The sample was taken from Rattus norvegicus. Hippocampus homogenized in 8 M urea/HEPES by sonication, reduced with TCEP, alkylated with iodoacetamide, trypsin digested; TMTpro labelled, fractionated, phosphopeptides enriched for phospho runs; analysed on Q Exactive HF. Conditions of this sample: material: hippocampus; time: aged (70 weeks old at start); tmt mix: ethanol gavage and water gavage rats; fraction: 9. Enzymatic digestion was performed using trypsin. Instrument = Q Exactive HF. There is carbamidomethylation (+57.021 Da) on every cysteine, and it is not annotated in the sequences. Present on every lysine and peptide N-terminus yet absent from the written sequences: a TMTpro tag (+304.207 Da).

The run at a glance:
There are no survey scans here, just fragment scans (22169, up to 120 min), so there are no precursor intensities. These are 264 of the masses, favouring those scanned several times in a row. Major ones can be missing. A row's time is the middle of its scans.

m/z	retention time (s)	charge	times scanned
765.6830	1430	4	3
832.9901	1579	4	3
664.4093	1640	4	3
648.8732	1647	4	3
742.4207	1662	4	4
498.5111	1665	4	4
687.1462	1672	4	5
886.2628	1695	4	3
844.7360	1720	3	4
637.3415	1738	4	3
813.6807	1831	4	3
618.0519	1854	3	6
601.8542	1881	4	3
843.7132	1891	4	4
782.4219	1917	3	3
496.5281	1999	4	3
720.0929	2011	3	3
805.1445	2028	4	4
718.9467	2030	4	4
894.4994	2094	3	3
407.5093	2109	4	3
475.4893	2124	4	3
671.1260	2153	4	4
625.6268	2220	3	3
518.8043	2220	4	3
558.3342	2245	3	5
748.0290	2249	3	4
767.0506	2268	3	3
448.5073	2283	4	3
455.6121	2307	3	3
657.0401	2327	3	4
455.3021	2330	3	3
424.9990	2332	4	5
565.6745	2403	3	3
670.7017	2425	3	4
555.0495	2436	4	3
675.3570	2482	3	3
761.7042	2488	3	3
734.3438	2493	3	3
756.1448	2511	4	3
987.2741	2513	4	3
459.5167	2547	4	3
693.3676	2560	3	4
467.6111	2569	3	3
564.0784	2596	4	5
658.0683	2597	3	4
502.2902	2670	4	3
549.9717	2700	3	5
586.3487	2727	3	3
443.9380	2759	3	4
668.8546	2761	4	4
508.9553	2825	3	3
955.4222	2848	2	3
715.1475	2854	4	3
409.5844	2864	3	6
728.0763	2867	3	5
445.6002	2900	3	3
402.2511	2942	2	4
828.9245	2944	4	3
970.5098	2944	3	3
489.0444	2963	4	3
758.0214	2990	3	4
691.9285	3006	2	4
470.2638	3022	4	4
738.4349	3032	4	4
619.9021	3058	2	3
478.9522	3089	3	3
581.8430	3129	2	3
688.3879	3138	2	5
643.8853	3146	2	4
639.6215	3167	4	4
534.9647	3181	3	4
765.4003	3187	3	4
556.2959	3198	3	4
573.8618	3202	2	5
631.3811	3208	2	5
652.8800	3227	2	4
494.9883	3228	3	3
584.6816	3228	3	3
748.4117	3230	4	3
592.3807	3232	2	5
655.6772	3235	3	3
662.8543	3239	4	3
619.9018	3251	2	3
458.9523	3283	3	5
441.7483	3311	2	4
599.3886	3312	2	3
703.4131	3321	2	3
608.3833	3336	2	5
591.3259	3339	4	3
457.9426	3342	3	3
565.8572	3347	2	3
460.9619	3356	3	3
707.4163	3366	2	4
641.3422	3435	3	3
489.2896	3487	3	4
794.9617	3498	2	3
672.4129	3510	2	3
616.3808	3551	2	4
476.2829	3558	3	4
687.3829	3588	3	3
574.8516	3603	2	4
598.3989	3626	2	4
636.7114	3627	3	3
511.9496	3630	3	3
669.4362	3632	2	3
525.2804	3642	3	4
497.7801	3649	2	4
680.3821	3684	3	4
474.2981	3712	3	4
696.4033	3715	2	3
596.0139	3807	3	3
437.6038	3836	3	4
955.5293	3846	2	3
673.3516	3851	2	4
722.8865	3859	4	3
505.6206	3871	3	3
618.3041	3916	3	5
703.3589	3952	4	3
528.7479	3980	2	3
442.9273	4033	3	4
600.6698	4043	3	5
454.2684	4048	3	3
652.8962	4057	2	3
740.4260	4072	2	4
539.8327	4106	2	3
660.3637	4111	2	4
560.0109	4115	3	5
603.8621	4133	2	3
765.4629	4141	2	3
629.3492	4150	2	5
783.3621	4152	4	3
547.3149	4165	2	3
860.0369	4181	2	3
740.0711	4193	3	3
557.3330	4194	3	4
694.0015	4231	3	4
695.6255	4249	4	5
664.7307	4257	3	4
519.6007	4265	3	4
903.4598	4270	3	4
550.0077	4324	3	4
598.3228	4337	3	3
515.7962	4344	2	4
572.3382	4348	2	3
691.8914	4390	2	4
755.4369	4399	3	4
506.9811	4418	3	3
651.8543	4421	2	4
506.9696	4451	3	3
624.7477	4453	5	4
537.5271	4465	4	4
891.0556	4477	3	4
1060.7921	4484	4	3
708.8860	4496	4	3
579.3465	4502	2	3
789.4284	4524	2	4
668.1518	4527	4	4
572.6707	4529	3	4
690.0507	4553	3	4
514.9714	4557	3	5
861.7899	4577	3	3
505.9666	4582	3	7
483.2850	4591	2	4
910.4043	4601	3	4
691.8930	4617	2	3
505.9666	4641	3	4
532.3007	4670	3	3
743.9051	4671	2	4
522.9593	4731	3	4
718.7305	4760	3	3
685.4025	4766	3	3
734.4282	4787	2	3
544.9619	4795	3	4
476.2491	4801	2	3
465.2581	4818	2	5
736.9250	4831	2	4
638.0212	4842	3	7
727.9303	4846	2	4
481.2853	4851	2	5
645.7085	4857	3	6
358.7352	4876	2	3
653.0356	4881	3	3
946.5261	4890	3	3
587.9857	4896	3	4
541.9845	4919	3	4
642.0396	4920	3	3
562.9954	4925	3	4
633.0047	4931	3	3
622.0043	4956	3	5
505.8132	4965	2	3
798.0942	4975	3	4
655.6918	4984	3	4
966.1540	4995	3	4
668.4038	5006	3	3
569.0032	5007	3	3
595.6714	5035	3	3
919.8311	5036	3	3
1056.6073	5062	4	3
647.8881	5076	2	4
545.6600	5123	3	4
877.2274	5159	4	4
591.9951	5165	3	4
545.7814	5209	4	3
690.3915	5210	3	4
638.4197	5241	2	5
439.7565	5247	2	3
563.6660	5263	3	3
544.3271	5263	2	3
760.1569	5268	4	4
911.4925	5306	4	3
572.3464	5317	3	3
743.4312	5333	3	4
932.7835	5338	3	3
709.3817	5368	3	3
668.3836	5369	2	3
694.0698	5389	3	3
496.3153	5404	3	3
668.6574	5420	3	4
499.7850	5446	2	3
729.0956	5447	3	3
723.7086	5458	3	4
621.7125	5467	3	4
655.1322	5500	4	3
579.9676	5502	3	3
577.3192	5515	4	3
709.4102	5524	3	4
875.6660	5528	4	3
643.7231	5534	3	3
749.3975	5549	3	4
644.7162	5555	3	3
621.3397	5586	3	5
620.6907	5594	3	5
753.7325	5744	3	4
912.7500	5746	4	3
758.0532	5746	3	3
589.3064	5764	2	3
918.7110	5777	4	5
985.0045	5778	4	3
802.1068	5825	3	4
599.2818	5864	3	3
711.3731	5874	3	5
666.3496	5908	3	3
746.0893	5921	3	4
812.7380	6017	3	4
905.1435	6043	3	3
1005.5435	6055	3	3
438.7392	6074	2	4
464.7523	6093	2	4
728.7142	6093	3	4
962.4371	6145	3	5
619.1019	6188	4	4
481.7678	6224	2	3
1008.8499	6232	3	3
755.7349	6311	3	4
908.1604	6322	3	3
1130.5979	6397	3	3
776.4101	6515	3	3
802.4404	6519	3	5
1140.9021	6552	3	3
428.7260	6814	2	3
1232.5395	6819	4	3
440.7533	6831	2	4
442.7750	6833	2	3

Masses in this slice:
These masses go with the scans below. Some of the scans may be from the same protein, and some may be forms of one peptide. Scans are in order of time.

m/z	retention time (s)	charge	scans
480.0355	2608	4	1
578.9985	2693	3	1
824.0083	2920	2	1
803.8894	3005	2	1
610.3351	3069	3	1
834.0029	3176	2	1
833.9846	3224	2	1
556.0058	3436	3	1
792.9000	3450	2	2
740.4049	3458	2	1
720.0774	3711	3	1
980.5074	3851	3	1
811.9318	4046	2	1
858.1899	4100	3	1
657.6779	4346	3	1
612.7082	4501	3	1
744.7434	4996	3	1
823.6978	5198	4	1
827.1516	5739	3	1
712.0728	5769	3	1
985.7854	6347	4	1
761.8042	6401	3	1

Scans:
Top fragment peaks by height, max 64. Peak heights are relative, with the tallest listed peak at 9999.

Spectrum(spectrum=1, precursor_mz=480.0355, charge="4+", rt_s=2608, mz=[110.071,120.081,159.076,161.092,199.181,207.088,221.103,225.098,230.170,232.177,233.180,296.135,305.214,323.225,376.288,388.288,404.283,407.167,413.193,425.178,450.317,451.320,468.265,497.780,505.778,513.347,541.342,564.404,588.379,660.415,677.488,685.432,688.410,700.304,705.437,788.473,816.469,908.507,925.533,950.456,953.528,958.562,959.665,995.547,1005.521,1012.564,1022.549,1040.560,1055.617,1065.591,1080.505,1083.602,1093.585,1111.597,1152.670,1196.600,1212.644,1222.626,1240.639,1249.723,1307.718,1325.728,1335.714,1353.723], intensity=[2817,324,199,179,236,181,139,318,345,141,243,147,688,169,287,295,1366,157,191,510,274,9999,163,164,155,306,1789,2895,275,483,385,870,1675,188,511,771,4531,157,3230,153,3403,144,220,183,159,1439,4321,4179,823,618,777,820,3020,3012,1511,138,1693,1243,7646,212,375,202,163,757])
First choice: VHFQHSAELIK 99%
Protein: Inactive dipeptidyl peptidase 10 (Dpp10, Q6Q629)
Assignments:
451.32: y1
564.40: y2
677.49: y3
404.28: b1
541.34: b2
688.41: b3
816.47: b4
953.53: b5
1040.56: b6
1111.60: b7
1240.64: b8
1353.72: b9
468.27: b5-H2O^2
1022.55: b6-H2O
1093.59: b7-H2O
1222.63: b8-H2O
1335.71: b9-H2O
376.29: a1
513.35: a2
660.42: a3
788.47: a4
925.53: a5
1012.56: a6
1083.60: a7
1212.64: a8
1325.73: a9
159.08: int. SA
207.09: int. HS-H2O
225.10: int. HS
296.14: int. HSA
413.19: int. HFQ
425.18: int. HSAE
110.07: imm(H)
120.08: imm(F)
305.21: tag ion

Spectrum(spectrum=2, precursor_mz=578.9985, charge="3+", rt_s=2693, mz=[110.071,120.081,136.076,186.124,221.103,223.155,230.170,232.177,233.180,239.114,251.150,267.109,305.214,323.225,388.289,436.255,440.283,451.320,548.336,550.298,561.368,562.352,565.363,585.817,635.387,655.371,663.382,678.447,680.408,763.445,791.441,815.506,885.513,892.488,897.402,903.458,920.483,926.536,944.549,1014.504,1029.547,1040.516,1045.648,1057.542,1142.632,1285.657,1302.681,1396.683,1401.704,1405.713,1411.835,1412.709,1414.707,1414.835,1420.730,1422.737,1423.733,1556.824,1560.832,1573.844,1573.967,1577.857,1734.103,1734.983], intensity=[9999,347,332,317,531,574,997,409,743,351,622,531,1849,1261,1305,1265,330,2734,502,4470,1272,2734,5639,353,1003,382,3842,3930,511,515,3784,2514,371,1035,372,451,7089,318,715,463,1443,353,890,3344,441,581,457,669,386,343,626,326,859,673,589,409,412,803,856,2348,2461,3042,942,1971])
First choice: MNLQEHLNK 99%
Protein: Fructose-2,6-bisphosphatase TIGAR (Tigar, A0A0G2K8S8)
Assignments:
451.32: y1
565.36: y2
678.45: y3
815.51: y4
944.55: y5
436.26: b1
550.30: b2
663.38: b3
791.44: b4
920.48: b5
1057.54: b6
585.82: b7^2
548.34: y2-NH3
926.54: y5-H2O
903.46: b5-NH3
1040.52: b6-NH3
635.39: a3
763.45: a4
892.49: a5
1029.55: a6
1734.98: p
223.16: int. HL-CO
239.11: int. EH-CO
251.15: int. HL
267.11: int. EH
110.07: imm(H)
305.21: tag ion

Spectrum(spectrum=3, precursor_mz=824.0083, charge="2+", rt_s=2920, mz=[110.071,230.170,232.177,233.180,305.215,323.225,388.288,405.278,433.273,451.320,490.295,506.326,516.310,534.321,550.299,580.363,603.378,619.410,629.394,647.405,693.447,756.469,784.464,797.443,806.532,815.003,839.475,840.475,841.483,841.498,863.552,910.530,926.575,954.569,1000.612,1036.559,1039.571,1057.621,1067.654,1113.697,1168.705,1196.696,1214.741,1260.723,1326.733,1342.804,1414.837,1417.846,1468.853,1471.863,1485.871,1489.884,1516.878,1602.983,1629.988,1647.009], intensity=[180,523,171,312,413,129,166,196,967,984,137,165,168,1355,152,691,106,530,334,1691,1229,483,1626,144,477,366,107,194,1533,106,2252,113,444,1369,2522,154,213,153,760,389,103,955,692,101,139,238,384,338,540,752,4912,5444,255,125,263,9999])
First choice: QTIHGILEK 99%
Protein: Fructose-2,6-bisphosphatase TIGAR (Tigar, A0A0G2K8S8)
Assignments:
451.32: y1
580.36: y2
693.45: y3
806.53: y4
863.55: y5
1000.61: y6
1113.70: y7
1214.74: y8
433.27: b1
534.32: b2
647.41: b3
784.46: b4
841.48: b5
954.57: b6
1067.65: b7
1196.70: b8
516.31: b2-H2O
629.39: b3-H2O
405.28: a1
506.33: a2
619.41: a3
756.47: a4
926.58: a6
1168.71: a8
815.00: p-H2O^2
1647.01: p
110.07: imm(H)
305.22: tag ion

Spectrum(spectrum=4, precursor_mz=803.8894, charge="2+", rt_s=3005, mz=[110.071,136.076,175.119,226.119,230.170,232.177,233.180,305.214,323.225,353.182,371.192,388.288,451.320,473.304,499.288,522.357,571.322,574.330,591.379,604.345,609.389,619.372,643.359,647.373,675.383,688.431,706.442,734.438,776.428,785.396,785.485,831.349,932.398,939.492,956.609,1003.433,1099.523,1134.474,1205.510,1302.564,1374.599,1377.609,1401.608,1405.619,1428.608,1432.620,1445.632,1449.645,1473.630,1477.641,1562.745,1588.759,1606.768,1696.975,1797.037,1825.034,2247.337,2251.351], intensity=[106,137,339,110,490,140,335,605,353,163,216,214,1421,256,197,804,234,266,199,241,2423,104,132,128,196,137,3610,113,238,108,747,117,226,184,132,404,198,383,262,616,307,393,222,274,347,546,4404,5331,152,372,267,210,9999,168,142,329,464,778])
First choice: PAMATYCMTTR 90%
Protein: Ly-6/neurotoxin-like protein 1 (Lynx1, D4A6F2)
Assignments:
175.12: y1
831.35: y6
932.40: y7
1003.43: y8
1134.47: y9
1205.51: y10
473.30: b2
604.35: b3
675.38: b4
776.43: b5
939.49: b6
1099.52: b7
1606.77: p
136.08: imm(Y)
305.21: tag ion

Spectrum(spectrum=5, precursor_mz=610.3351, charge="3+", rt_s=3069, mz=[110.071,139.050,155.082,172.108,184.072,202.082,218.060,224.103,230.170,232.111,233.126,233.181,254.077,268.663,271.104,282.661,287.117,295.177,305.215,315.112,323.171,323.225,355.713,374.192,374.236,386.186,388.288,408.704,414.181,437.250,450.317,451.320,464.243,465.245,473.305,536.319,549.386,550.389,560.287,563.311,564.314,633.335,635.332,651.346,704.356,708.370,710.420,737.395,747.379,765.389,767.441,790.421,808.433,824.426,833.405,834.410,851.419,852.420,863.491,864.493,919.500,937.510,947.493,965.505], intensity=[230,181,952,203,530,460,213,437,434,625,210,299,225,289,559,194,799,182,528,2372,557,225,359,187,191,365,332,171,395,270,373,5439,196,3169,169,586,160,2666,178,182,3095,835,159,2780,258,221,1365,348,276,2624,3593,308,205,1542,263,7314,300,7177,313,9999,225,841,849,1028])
First choice: CVSNSIPGCVK 99%
Protein: Diacylglycerol kinase gamma (Dgkg, P49620)
Assignments:
451.32: y1
550.39: y2
710.42: y3
355.71: y3^2
767.44: y4
864.49: y5
465.25: b1
564.31: b2
651.35: b3
765.39: b4
852.42: b5
965.51: b6
747.38: b4-H2O
834.41: b5-H2O
947.49: b6-H2O
437.25: a1
536.32: a2
737.40: a4
824.43: a5
937.51: a6
155.08: int. PG
184.07: int. SN-H2O
202.08: int. SN
218.06: int. GC
315.11: int. PGC
414.18: int. PGCV
305.22: tag ion

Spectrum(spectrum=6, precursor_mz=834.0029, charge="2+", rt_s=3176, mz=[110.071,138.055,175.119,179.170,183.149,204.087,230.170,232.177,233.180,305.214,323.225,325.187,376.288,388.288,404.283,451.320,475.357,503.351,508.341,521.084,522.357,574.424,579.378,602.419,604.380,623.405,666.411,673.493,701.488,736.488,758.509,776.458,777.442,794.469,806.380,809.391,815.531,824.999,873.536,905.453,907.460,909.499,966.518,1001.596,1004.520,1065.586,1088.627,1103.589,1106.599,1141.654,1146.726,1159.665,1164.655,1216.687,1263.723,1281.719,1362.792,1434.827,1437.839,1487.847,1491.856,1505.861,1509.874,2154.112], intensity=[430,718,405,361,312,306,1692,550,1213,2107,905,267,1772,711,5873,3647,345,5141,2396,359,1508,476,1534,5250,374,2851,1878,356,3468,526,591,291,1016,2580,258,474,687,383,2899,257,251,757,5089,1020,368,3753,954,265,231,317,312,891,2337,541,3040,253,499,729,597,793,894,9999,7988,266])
First choice: VVVVGDQSAGK 99%
Protein: Dynamin-like GTPase OPA1, mitochondrial (Opa1, Q2TA68)
Assignments:
451.32: y1
508.34: y2
579.38: y3
666.41: y4
794.47: y5
909.50: y6
966.52: y7
1065.59: y8
1164.66: y9
1263.72: y10
404.28: b1
503.35: b2
602.42: b3
701.49: b4
758.51: b5
873.54: b6
1001.60: b7
1088.63: b8
1159.67: b9
1216.69: b10
776.46: y5-H2O
777.44: y5-NH3
1141.65: b9-H2O
376.29: a1
475.36: a2
574.42: a3
673.49: a4
825.00: p-H2O^2
305.21: tag ion

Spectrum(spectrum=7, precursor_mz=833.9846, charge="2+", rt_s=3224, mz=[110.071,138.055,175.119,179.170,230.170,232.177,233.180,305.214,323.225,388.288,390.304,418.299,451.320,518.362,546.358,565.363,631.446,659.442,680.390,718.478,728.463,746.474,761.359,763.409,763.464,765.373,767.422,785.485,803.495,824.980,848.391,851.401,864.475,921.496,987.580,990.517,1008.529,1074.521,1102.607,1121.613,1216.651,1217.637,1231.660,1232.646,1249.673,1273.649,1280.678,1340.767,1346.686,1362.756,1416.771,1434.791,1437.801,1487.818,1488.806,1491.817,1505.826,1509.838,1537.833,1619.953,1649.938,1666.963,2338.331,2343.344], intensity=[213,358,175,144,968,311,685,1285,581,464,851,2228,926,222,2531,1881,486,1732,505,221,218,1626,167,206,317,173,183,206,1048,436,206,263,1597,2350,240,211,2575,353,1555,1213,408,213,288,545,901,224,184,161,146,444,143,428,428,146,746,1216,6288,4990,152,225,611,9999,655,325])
First choice: LQLSGPSDNK 99%
Protein: Family with sequence similarity 171, member A2 (Fam171a2, D3ZT47)
Assignments:
451.32: y1
565.36: y2
680.39: y3
767.42: y4
864.48: y5
921.50: y6
1008.53: y7
1121.61: y8
1249.67: y9
418.30: b1
546.36: b2
659.44: b3
746.47: b4
803.50: b5
987.58: b7
1102.61: b8
1216.65: b9
990.52: y7-H2O
1231.66: y9-H2O
1232.65: y9-NH3
728.46: b4-H2O
785.49: b5-H2O
390.30: a1
518.36: a2
631.45: a3
718.48: a4
824.98: p-H2O^2
1666.96: p
305.21: tag ion

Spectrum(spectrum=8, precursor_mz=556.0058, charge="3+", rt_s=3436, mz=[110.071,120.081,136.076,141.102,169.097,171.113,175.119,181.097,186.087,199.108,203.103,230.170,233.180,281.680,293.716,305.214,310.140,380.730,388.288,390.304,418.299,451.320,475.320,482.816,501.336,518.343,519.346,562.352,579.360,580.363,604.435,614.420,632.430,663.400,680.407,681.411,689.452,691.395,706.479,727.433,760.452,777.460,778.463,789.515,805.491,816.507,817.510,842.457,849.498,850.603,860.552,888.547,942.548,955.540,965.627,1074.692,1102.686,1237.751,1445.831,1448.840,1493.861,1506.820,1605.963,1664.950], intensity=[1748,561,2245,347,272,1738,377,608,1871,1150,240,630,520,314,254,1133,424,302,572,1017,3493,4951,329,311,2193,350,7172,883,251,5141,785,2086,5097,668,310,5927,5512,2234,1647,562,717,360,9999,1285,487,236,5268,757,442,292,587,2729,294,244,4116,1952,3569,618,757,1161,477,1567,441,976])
First choice: ITIGQAPTEK 99%
Protein: C-1-tetrahydrofolate synthase, cytoplasmic (Mthfd1, P27653)
Assignments:
451.32: y1
580.36: y2
681.41: y3
778.46: y4
849.50: y5
418.30: b1
519.35: b2
632.43: b3
689.45: b4
817.51: b5
888.55: b6
562.35: y2-H2O
281.68: y2-H2O^2
663.40: y3-H2O
760.45: y4-H2O
380.73: y4-H2O^2
501.34: b2-H2O
614.42: b3-H2O
390.30: a1
604.44: a3
789.52: a5
860.55: a6
141.10: int. AP-CO
169.10: int. AP
171.11: int. IG
181.10: int. PT-H2O
186.09: int. GQ
199.11: int. PT
305.21: tag ion

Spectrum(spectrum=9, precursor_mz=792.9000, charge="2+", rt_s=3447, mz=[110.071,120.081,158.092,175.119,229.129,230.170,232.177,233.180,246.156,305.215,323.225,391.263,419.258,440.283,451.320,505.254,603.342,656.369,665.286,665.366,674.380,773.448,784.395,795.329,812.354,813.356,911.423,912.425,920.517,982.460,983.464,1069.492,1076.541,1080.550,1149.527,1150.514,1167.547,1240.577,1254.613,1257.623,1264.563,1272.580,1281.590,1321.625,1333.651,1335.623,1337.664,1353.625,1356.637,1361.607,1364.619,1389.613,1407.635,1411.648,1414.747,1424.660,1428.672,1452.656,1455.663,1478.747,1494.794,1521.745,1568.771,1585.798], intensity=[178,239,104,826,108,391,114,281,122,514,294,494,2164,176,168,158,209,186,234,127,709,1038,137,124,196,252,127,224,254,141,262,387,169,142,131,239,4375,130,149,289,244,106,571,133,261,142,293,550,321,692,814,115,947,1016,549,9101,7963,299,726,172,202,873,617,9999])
First choice: NPSAVFCCVAR 99%
Protein: gamma-glutamylcyclotransferase (Ggct, D3ZPV8)
Assignments:
175.12: y1
246.16: y2
505.25: y4
665.29: y5
812.35: y6
911.42: y7
982.46: y8
1069.49: y9
419.26: b1
603.34: b3
674.38: b4
773.45: b5
920.52: b6
1080.55: b7
1240.58: b8
158.09: y1-NH3
229.13: y2-NH3
795.33: y6-NH3
1149.53: y10-NH3
656.37: b4-H2O
1321.63: b9-H2O
391.26: a1
784.40: p-NH3^2
120.08: imm(F)
305.22: tag ion

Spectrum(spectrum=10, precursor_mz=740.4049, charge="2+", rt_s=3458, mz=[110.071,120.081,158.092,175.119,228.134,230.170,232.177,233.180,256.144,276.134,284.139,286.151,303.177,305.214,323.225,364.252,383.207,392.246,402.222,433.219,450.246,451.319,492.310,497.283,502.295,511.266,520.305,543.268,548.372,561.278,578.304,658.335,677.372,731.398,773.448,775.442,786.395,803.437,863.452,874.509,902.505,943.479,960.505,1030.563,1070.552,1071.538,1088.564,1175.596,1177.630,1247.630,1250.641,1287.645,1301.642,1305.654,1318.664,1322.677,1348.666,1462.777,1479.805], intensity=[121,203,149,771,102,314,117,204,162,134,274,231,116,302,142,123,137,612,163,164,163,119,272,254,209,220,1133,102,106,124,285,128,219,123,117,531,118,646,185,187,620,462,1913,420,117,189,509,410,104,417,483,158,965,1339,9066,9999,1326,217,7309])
First choice: SQPWVQFQR 99%
Protein: Family with sequence similarity 171, member A2 (Fam171a2, D3ZT47)
Assignments:
175.12: y1
303.18: y2
450.25: y3
578.30: y4
677.37: y5
863.45: y6
960.51: y7
1088.56: y8
392.25: b1
520.31: b2
803.44: b4
902.51: b5
1030.56: b6
1177.63: b7
158.09: y1-NH3
286.15: y2-NH3
433.22: y3-NH3
561.28: y4-NH3
943.48: y7-NH3
1071.54: y8-NH3
502.30: b2-H2O
364.25: a1
492.31: a2
775.44: a4
874.51: a5
731.40: p-H2O^2
1479.81: p
383.21: int. PWV
511.27: int. QPWV
658.34: int. PWVQF
786.40: int. PWVQFQ
120.08: imm(F)
305.21: tag ion

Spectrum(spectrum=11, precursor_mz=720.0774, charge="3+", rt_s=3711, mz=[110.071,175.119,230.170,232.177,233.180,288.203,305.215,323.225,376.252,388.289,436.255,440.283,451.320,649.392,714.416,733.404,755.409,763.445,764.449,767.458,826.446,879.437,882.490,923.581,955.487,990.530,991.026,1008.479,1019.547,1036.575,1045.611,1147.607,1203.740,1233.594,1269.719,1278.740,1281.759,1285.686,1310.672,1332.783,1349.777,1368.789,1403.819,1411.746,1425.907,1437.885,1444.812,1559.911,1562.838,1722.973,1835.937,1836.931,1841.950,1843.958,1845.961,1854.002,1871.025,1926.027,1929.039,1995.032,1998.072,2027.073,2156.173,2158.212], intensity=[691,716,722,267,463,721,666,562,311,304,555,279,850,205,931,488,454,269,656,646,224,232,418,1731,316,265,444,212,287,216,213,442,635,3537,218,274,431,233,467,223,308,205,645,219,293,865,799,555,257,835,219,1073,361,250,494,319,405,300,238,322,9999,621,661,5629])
First choice: MYGVAEGKPLSELR 99%
Protein: Fructose-2,6-bisphosphatase TIGAR (Tigar, A0A0G2K8S8)
Assignments:
175.12: y1
288.20: y2
714.42: y6
1203.74: y8
1332.78: y9
1403.82: y10
1559.91: y12
1722.97: y13
436.26: b1
755.41: b4
826.45: b5
955.49: b6
1444.81: b8
1871.03: b12
1854.00: b12-NH3
2158.21: p
305.22: tag ion

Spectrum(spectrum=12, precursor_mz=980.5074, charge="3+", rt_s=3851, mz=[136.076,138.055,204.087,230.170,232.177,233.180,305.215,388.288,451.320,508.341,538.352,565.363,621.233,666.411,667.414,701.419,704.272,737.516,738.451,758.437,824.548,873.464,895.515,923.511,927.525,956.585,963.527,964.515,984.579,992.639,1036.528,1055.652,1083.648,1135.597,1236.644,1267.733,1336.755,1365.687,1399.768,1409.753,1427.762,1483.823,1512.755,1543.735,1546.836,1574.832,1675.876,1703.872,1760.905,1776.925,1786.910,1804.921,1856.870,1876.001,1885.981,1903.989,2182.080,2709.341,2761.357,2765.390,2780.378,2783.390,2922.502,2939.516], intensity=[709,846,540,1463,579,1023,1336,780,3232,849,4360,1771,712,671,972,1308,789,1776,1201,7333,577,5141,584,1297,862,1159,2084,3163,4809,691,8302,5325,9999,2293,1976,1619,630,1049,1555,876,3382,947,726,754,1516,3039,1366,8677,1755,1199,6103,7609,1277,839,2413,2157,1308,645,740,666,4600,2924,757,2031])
First choice: KSCVPSCFETVYDGYSK 99%
Protein: Ly-6/neurotoxin-like protein 1 (Lynx1, D4A6F2)
Assignments:
451.32: y1
538.35: y2
701.42: y3
758.44: y4
873.46: y5
1036.53: y6
1135.60: y7
1236.64: y8
1365.69: y9
1512.76: y10
1856.87: y13
737.52: b1
824.55: b2
984.58: b3
1083.65: b4
1267.73: b6
1427.76: b7
1574.83: b8
1703.87: b9
1804.92: b10
1903.99: b11
2182.08: b13
1409.75: b7-H2O
1786.91: b10-H2O
1885.98: b11-H2O
956.59: a3
1055.65: a4
1399.77: a7
1546.84: a8
1675.88: a9
1776.93: a10
1876.00: a11
2939.52: p
621.23: int. PSCFE
136.08: imm(Y)
305.22: tag ion

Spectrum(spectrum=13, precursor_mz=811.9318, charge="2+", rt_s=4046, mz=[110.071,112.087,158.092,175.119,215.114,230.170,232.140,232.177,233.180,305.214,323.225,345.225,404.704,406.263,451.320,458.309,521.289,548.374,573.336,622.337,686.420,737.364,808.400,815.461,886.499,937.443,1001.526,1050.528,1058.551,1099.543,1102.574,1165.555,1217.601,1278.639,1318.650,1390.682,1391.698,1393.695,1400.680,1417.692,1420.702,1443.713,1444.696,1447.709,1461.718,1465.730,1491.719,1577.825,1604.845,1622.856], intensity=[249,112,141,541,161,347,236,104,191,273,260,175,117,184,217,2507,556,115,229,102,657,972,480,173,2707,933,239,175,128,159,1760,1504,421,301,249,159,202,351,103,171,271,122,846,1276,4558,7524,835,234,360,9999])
First choice: TDTDAELDLIGR 99%
Protein: a variant or close relative of C-1-tetrahydrofolate synthase, cytoplasmic (Mthfd1, P27653)
Assignments:
175.12: y1
232.14: y2
345.23: y3
458.31: y4
573.34: y5
686.42: y6
815.46: y7
886.50: y8
1001.53: y9
1102.57: y10
1217.60: y11
406.26: b1
521.29: b2
622.34: b3
737.36: b4
808.40: b5
937.44: b6
1050.53: b7
1165.56: b8
1278.64: b9
158.09: y1-NH3
215.11: y2-NH3
1622.86: p
112.09: imm(R-NH3)
305.21: tag ion

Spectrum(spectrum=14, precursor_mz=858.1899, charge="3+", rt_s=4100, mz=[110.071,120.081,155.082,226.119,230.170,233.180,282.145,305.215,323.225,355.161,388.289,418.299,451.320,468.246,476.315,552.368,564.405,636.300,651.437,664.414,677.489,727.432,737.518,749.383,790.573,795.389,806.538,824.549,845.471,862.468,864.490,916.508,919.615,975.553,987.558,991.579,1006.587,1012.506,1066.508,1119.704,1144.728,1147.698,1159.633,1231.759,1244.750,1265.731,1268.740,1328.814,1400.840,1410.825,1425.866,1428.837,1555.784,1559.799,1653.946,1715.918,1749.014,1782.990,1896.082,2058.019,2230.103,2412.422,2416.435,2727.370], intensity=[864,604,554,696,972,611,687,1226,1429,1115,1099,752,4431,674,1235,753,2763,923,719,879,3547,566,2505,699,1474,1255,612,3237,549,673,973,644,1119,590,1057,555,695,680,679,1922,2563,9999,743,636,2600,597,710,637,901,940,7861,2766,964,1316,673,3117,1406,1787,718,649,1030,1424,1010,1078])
First choice: KSPPEPPSPQEILIK 99%
Protein: Family with sequence similarity 171, member A2 (Fam171a2, D3ZT47)
Assignments:
451.32: y1
564.41: y2
677.49: y3
790.57: y4
919.62: y5
1144.73: y7
1231.76: y8
1328.81: y9
1425.87: y10
1749.01: y13
737.52: b1
824.55: b2
1147.70: b5
1244.75: b6
1428.84: b8
1653.95: b10
1782.99: b11
1896.08: b12
806.54: b2-H2O
1410.83: b8-H2O
1119.70: a5
1400.84: a8
226.12: int. PQ
282.15: int. SPP
355.16: int. PQE
468.25: int. PQEI
636.30: int. PPSPQE
305.22: tag ion

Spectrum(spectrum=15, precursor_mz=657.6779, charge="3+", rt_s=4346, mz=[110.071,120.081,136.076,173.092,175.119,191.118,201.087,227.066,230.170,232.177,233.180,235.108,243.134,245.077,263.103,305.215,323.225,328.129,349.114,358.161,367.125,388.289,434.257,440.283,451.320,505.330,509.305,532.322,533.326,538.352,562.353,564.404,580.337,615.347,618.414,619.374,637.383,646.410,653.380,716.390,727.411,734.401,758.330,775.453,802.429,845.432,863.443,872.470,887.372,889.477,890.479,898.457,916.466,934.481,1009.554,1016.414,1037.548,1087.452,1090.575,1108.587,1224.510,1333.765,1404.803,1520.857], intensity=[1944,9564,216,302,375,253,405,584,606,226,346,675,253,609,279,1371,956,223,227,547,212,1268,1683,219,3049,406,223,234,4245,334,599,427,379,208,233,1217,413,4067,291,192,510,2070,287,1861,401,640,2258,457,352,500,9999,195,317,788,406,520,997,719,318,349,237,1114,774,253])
First choice: EVLEDFAEDGE(-h2o)K 60%; or EVLEDFAED(-h2o)GEK 30%
These differ only in where the modification sits.
Protein: Dynamin-like GTPase OPA1, mitochondrial (Opa1, Q2TA68)
Assignments under the best match:
451.32: y1
562.35: y2
619.37: y3
734.40: y4
863.44: y5
934.48: y6
434.26: b1
533.33: b2
646.41: b3
775.45: b4
890.48: b5
1037.55: b6
1108.59: b7
716.39: y4-H2O
845.43: y5-H2O
916.47: y6-H2O
872.47: b5-H2O
1090.58: b7-H2O
505.33: a2
618.41: a3
1009.55: a6
173.09: int. AE-CO
201.09: int. AE
227.07: int. ED-H2O
235.11: int. DF-CO
243.13: int. LE
245.08: int. ED
263.10: int. DF
358.16: int. LED
120.08: imm(F)
305.22: tag ion

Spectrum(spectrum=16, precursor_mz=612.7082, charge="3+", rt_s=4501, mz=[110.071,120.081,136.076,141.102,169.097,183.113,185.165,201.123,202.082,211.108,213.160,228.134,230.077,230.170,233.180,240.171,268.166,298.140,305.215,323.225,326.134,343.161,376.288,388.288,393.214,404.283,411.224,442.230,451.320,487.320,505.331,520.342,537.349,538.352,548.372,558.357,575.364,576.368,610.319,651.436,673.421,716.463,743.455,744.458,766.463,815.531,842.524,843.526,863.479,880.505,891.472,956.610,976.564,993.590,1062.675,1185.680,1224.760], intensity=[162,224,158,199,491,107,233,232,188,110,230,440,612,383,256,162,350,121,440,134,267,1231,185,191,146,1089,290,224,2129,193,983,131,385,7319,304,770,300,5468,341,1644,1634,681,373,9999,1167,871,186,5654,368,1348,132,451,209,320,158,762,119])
First choice: VTAPAVLNDISK 99%
Protein: Proline-rich coiled-coil 2C (Prrc2c, A0ABK0LXS5)
Assignments:
451.32: y1
538.35: y2
651.44: y3
766.46: y4
880.51: y5
993.59: y6
404.28: b1
505.33: b2
576.37: b3
673.42: b4
744.46: b5
843.53: b6
956.61: b7
1185.68: b9
520.34: y2-H2O
863.48: y5-NH3
976.56: y6-NH3
487.32: b2-H2O
558.36: b3-H2O
376.29: a1
548.37: a3
716.46: a5
815.53: a6
141.10: int. AP-CO
169.10: int. AP
183.11: int. IS-H2O
185.17: int. VL-CO
201.12: int. IS
202.08: int. ND-CO
213.16: int. VL
228.13: int. LN
230.08: int. ND
268.17: int. PAV
343.16: int. LND
442.23: int. VLND
610.32: int. PAVLND
305.22: tag ion

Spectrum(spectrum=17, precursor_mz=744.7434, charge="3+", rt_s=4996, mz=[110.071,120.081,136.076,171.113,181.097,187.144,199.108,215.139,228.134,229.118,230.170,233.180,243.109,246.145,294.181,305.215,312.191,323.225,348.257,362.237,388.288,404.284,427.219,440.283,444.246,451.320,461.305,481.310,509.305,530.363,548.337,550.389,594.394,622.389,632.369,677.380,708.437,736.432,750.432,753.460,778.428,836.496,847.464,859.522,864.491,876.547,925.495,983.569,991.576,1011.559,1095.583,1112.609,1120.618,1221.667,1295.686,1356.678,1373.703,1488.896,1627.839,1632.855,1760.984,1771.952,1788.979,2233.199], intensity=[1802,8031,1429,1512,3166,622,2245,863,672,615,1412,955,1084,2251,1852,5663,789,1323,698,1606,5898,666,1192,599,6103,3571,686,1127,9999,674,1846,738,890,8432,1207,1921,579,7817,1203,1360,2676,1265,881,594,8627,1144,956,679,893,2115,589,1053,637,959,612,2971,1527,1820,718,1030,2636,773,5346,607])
First choice: GFLNQFTEDKPTLN 99%
Protein: Focal adhesion kinase 1 (Ptk2, O35346)
Assignments:
246.15: y2
444.25: y4
876.55: y5
991.58: y6
1120.62: y7
1221.67: y8
362.24: b1
509.31: b2
622.39: b3
736.43: b4
864.49: b5
1011.56: b6
1112.61: b7
1356.68: b9
1788.98: b10
228.13: y2-H2O
229.12: y2-NH3
427.22: y4-NH3
859.52: y5-NH3
847.46: b5-NH3
1095.58: b7-NH3
1771.95: b10-NH3
481.31: a2
594.39: a3
708.44: a4
836.50: a5
983.57: a6
1760.98: a10
171.11: int. PT-CO
181.10: int. PT-H2O
187.14: int. TL-CO
199.11: int. PT
215.14: int. TL
243.11: int. NQ
294.18: int. PTL-H2O
312.19: int. PTL
530.36: int. KP
548.34: int. DK
677.38: int. EDK
778.43: int. TEDK
120.08: imm(F)
305.22: tag ion

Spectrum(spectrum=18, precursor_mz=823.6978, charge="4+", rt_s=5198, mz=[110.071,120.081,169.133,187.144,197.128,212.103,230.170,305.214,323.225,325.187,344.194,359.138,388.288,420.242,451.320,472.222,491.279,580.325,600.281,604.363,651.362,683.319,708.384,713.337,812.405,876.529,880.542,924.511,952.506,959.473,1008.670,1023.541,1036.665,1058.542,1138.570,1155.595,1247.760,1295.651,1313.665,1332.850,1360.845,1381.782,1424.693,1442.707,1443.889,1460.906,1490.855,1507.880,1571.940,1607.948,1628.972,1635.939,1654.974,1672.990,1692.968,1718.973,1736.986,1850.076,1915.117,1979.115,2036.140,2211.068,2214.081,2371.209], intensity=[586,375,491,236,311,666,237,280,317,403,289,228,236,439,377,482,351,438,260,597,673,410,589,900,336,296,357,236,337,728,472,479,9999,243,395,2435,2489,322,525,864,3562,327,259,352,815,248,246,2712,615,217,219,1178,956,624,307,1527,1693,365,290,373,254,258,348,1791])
First choice: DAIKPNLM(ox)QTLEGTPVFVHAGPFAN 99%
Protein: C-1-tetrahydrofolate synthase, cytoplasmic (Mthfd1, P27653)
Assignments:
713.34: y7
812.41: y8
959.47: y9
1058.54: y10
1155.60: y11
1313.67: y13
1442.71: y14
420.24: b1
491.28: b2
604.36: b3
1036.67: b4
1247.76: b6
1360.85: b7
1507.88: b8
1635.94: b9
1736.99: b10
1850.08: b11
1979.12: b12
2036.14: b13
1138.57: y11-NH3
1295.65: y13-H2O
1424.69: y14-H2O
1443.89: b8-CH4SO
1490.86: b8-NH3
1571.94: b9-CH4SO
1672.99: b10-CH4SO
1718.97: b10-H2O
1915.12: b12-CH4SO
1008.67: a4
1332.85: a7
1607.95: a9
169.13: int. PV-CO
197.13: int. PV
212.10: int. PN
325.19: int. PNL
344.19: int. PVF
472.22: int. PNLM(ox)
580.33: int. PVFVH
600.28: int. PNLM(ox)Q
651.36: int. PVFVHA
110.07: imm(H)
120.08: imm(F)
305.21: tag ion

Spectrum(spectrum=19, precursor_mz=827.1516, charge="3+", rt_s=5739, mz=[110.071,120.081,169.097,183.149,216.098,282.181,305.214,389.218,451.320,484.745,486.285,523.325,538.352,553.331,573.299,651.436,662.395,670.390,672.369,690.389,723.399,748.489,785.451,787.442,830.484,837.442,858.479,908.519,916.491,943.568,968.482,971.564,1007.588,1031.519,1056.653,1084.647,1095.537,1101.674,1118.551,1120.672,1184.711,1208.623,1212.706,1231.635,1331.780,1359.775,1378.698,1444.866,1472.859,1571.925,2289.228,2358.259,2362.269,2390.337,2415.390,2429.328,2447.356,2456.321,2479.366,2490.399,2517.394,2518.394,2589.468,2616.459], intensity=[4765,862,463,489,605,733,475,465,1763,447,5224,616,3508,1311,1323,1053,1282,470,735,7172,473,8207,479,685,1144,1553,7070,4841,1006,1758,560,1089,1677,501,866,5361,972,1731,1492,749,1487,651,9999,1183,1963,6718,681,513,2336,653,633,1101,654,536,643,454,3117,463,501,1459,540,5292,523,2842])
First choice: TFHPALLQFLVCPLSK 99%
Protein: Protein preY, mitochondrial (Pyurf, Q5U1Z8)
Assignments:
451.32: y1
538.35: y2
651.44: y3
748.49: y4
908.52: y5
1007.59: y6
1120.67: y7
553.33: b2
690.39: b3
787.44: b4
858.48: b5
971.56: b6
486.29: b6^2
1084.65: b7
1212.71: b8
1359.78: b9
1472.86: b10
1571.93: b11
662.40: a3
830.48: a5
943.57: a6
1056.65: a7
1184.71: a8
1331.78: a9
1444.87: a10
169.10: int. PA
282.18: int. PAL
389.22: int. LQF
523.33: int. PALLQ
670.39: int. PALLQF
110.07: imm(H)
120.08: imm(F)
305.21: tag ion

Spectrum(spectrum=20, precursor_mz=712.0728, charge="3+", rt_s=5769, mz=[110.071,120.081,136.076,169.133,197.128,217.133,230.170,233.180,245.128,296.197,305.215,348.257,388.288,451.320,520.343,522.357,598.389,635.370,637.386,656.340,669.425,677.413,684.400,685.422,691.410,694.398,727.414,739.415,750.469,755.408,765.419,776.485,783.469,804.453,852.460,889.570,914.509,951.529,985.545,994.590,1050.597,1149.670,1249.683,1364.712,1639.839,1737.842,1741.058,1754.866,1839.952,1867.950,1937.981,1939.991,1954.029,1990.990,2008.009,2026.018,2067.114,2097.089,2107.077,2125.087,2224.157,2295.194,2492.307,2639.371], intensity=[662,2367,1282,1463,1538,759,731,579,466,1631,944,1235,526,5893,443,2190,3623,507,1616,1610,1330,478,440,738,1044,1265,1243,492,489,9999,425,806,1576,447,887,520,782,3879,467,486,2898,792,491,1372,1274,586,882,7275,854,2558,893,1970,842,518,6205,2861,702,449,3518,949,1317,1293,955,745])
First choice: M(ox)FGVPVVVAMNAFK 99%
Protein: C-1-tetrahydrofolate synthase, cytoplasmic (Mthfd1, P27653)
Assignments:
451.32: y1
598.39: y2
669.43: y3
783.47: y4
914.51: y5
985.55: y6
656.34: b3
755.41: b4
852.46: b5
951.53: b6
1050.60: b7
1149.67: b8
691.41: b4-CH4SO
727.41: a4
296.20: int. VPV
120.08: imm(F)
305.22: tag ion

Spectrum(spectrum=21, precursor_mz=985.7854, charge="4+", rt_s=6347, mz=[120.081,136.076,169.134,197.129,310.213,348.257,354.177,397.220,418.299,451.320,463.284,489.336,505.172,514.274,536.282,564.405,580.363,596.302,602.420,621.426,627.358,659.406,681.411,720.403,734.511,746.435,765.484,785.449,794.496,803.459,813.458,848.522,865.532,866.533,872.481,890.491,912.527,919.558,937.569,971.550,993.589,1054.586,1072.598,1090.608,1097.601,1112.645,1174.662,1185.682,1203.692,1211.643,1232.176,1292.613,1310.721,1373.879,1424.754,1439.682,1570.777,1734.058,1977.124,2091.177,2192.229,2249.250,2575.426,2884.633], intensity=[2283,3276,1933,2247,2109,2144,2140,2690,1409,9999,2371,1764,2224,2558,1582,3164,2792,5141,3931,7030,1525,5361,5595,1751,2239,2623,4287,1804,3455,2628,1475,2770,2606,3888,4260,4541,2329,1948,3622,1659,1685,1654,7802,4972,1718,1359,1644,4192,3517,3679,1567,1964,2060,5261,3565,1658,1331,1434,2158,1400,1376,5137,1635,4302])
First choice: SAPVSGSVTIPVLFNESTMAQLNGELQALTEK 90%
Protein: Family with sequence similarity 171, member A2 (Fam171a2, D3ZT47)
Assignments:
451.32: y1
580.36: y2
681.41: y3
794.50: y4
865.53: y5
993.59: y6
463.28: b2
659.41: b4
746.44: b5
803.46: b6
890.49: b7
1090.61: b9
1203.69: b10
785.45: b6-H2O
872.48: b7-H2O
971.55: b8-H2O
1072.60: b9-H2O
1185.68: b10-H2O
310.21: int. IPV
120.08: imm(F)

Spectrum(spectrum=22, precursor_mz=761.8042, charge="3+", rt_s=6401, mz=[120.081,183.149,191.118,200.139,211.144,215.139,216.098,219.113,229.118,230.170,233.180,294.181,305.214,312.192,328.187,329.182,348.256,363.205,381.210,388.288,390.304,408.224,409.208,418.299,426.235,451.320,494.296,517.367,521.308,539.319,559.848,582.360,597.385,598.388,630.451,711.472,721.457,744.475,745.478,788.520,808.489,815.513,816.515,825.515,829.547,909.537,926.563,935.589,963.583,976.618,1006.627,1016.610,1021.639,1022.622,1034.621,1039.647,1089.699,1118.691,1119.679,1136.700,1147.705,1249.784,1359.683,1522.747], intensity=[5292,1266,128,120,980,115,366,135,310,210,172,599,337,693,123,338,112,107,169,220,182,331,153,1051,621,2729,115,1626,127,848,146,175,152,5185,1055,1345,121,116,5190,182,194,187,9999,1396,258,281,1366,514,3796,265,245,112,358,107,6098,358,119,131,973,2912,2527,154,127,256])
First choice: LVLDAFALPLTNLFK 99%
Protein: Exportin-2 (Cse1l, A0ABK0L107)
Assignments:
451.32: y1
598.39: y2
711.47: y3
825.52: y4
926.56: y5
1039.65: y6
1136.70: y7
1249.78: y8
418.30: b1
517.37: b2
630.45: b3
745.48: b4
816.52: b5
963.58: b6
1034.62: b7
1147.71: b8
808.49: y4-NH3
909.54: y5-NH3
1021.64: y6-H2O
1022.62: y6-NH3
1118.69: y7-H2O
1119.68: y7-NH3
559.85: y7-H2O^2
1016.61: b7-H2O
390.30: a1
788.52: a5
935.59: a6
1006.63: a7
183.15: int. LP-CO
191.12: int. AF-CO
211.14: int. LP
215.14: int. LT
216.10: int. TN
219.11: int. AF
229.12: int. LD
294.18: int. PLT-H2O
312.19: int. PLT
328.19: int. VLD
329.18: int. LTN
426.24: int. PLTN
539.32: int. PLTNL
120.08: imm(F)
305.21: tag ion

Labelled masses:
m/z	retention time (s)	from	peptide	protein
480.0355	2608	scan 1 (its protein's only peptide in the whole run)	VHFQHSAELIK	Dpp10 (rests on one peptide)
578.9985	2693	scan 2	MNLQEHLNK	Tigar
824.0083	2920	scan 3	QTIHGILEK	Tigar
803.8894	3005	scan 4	PAMATYCMTTR	Lynx1
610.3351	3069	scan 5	CVSNSIPGCVK	Dgkg
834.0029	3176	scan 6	VVVVGDQSAGK	Opa1
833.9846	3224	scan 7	LQLSGPSDNK	Fam171a2
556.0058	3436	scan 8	ITIGQAPTEK	Mthfd1
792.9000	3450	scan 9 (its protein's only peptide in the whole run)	NPSAVFCCVAR	Ggct (rests on one peptide)
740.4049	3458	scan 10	SQPWVQFQR	Fam171a2
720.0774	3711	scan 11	MYGVAEGKPLSELR	Tigar
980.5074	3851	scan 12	KSCVPSCFETVYDGYSK	Lynx1
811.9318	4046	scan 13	TDTDAELDLIGR	a variant or close relative of Mthfd1
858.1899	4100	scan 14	KSPPEPPSPQEILIK	Fam171a2
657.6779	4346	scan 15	EVLEDFAEDGE(-h2o)K (site uncertain)	Opa1
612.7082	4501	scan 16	VTAPAVLNDISK	Prrc2c
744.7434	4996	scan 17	GFLNQFTEDKPTLN	Ptk2
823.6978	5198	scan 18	DAIKPNLM(ox)QTLEGTPVFVHAGPFAN	Mthfd1
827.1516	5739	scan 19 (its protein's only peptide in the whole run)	TFHPALLQFLVCPLSK	Pyurf (rests on one peptide)
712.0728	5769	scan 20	M(ox)FGVPVVVAMNAFK	Mthfd1
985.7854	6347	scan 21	SAPVSGSVTIPVLFNESTMAQLNGELQALTEK	Fam171a2
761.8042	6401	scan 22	LVLDAFALPLTNLFK	Cse1l

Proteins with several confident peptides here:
- Scans 2, 3 and 11: 3 peptides of Fructose-2,6-bisphosphatase TIGAR (Tigar, A0A0G2K8S8). These scans cover residues 64-72, 91-104 and 255-263 of its 268 residues.
- Scans 4 and 12: 2 peptides of Ly-6/neurotoxin-like protein 1 (Lynx1, D4A6F2). These scans cover residues 121-131 and 143-159 of its 197 residues.
- Scans 6 and 15: 2 peptides of Dynamin-like GTPase OPA1, mitochondrial (Opa1, Q2TA68). These scans cover residues 291-301 and 912-923 of its 960 residues.
- Scans 7, 10, 14 and 21: 4 peptides of Family with sequence similarity 171, member A2 (Fam171a2, D3ZT47). These scans cover residues 30-44, 150-158, 354-363 and 606-637 of its 822 residues.
- Scans 8, 13, 18 and 20: 4 peptides of C-1-tetrahydrofolate synthase, cytoplasmic (Mthfd1, P27653) or of its close relatives.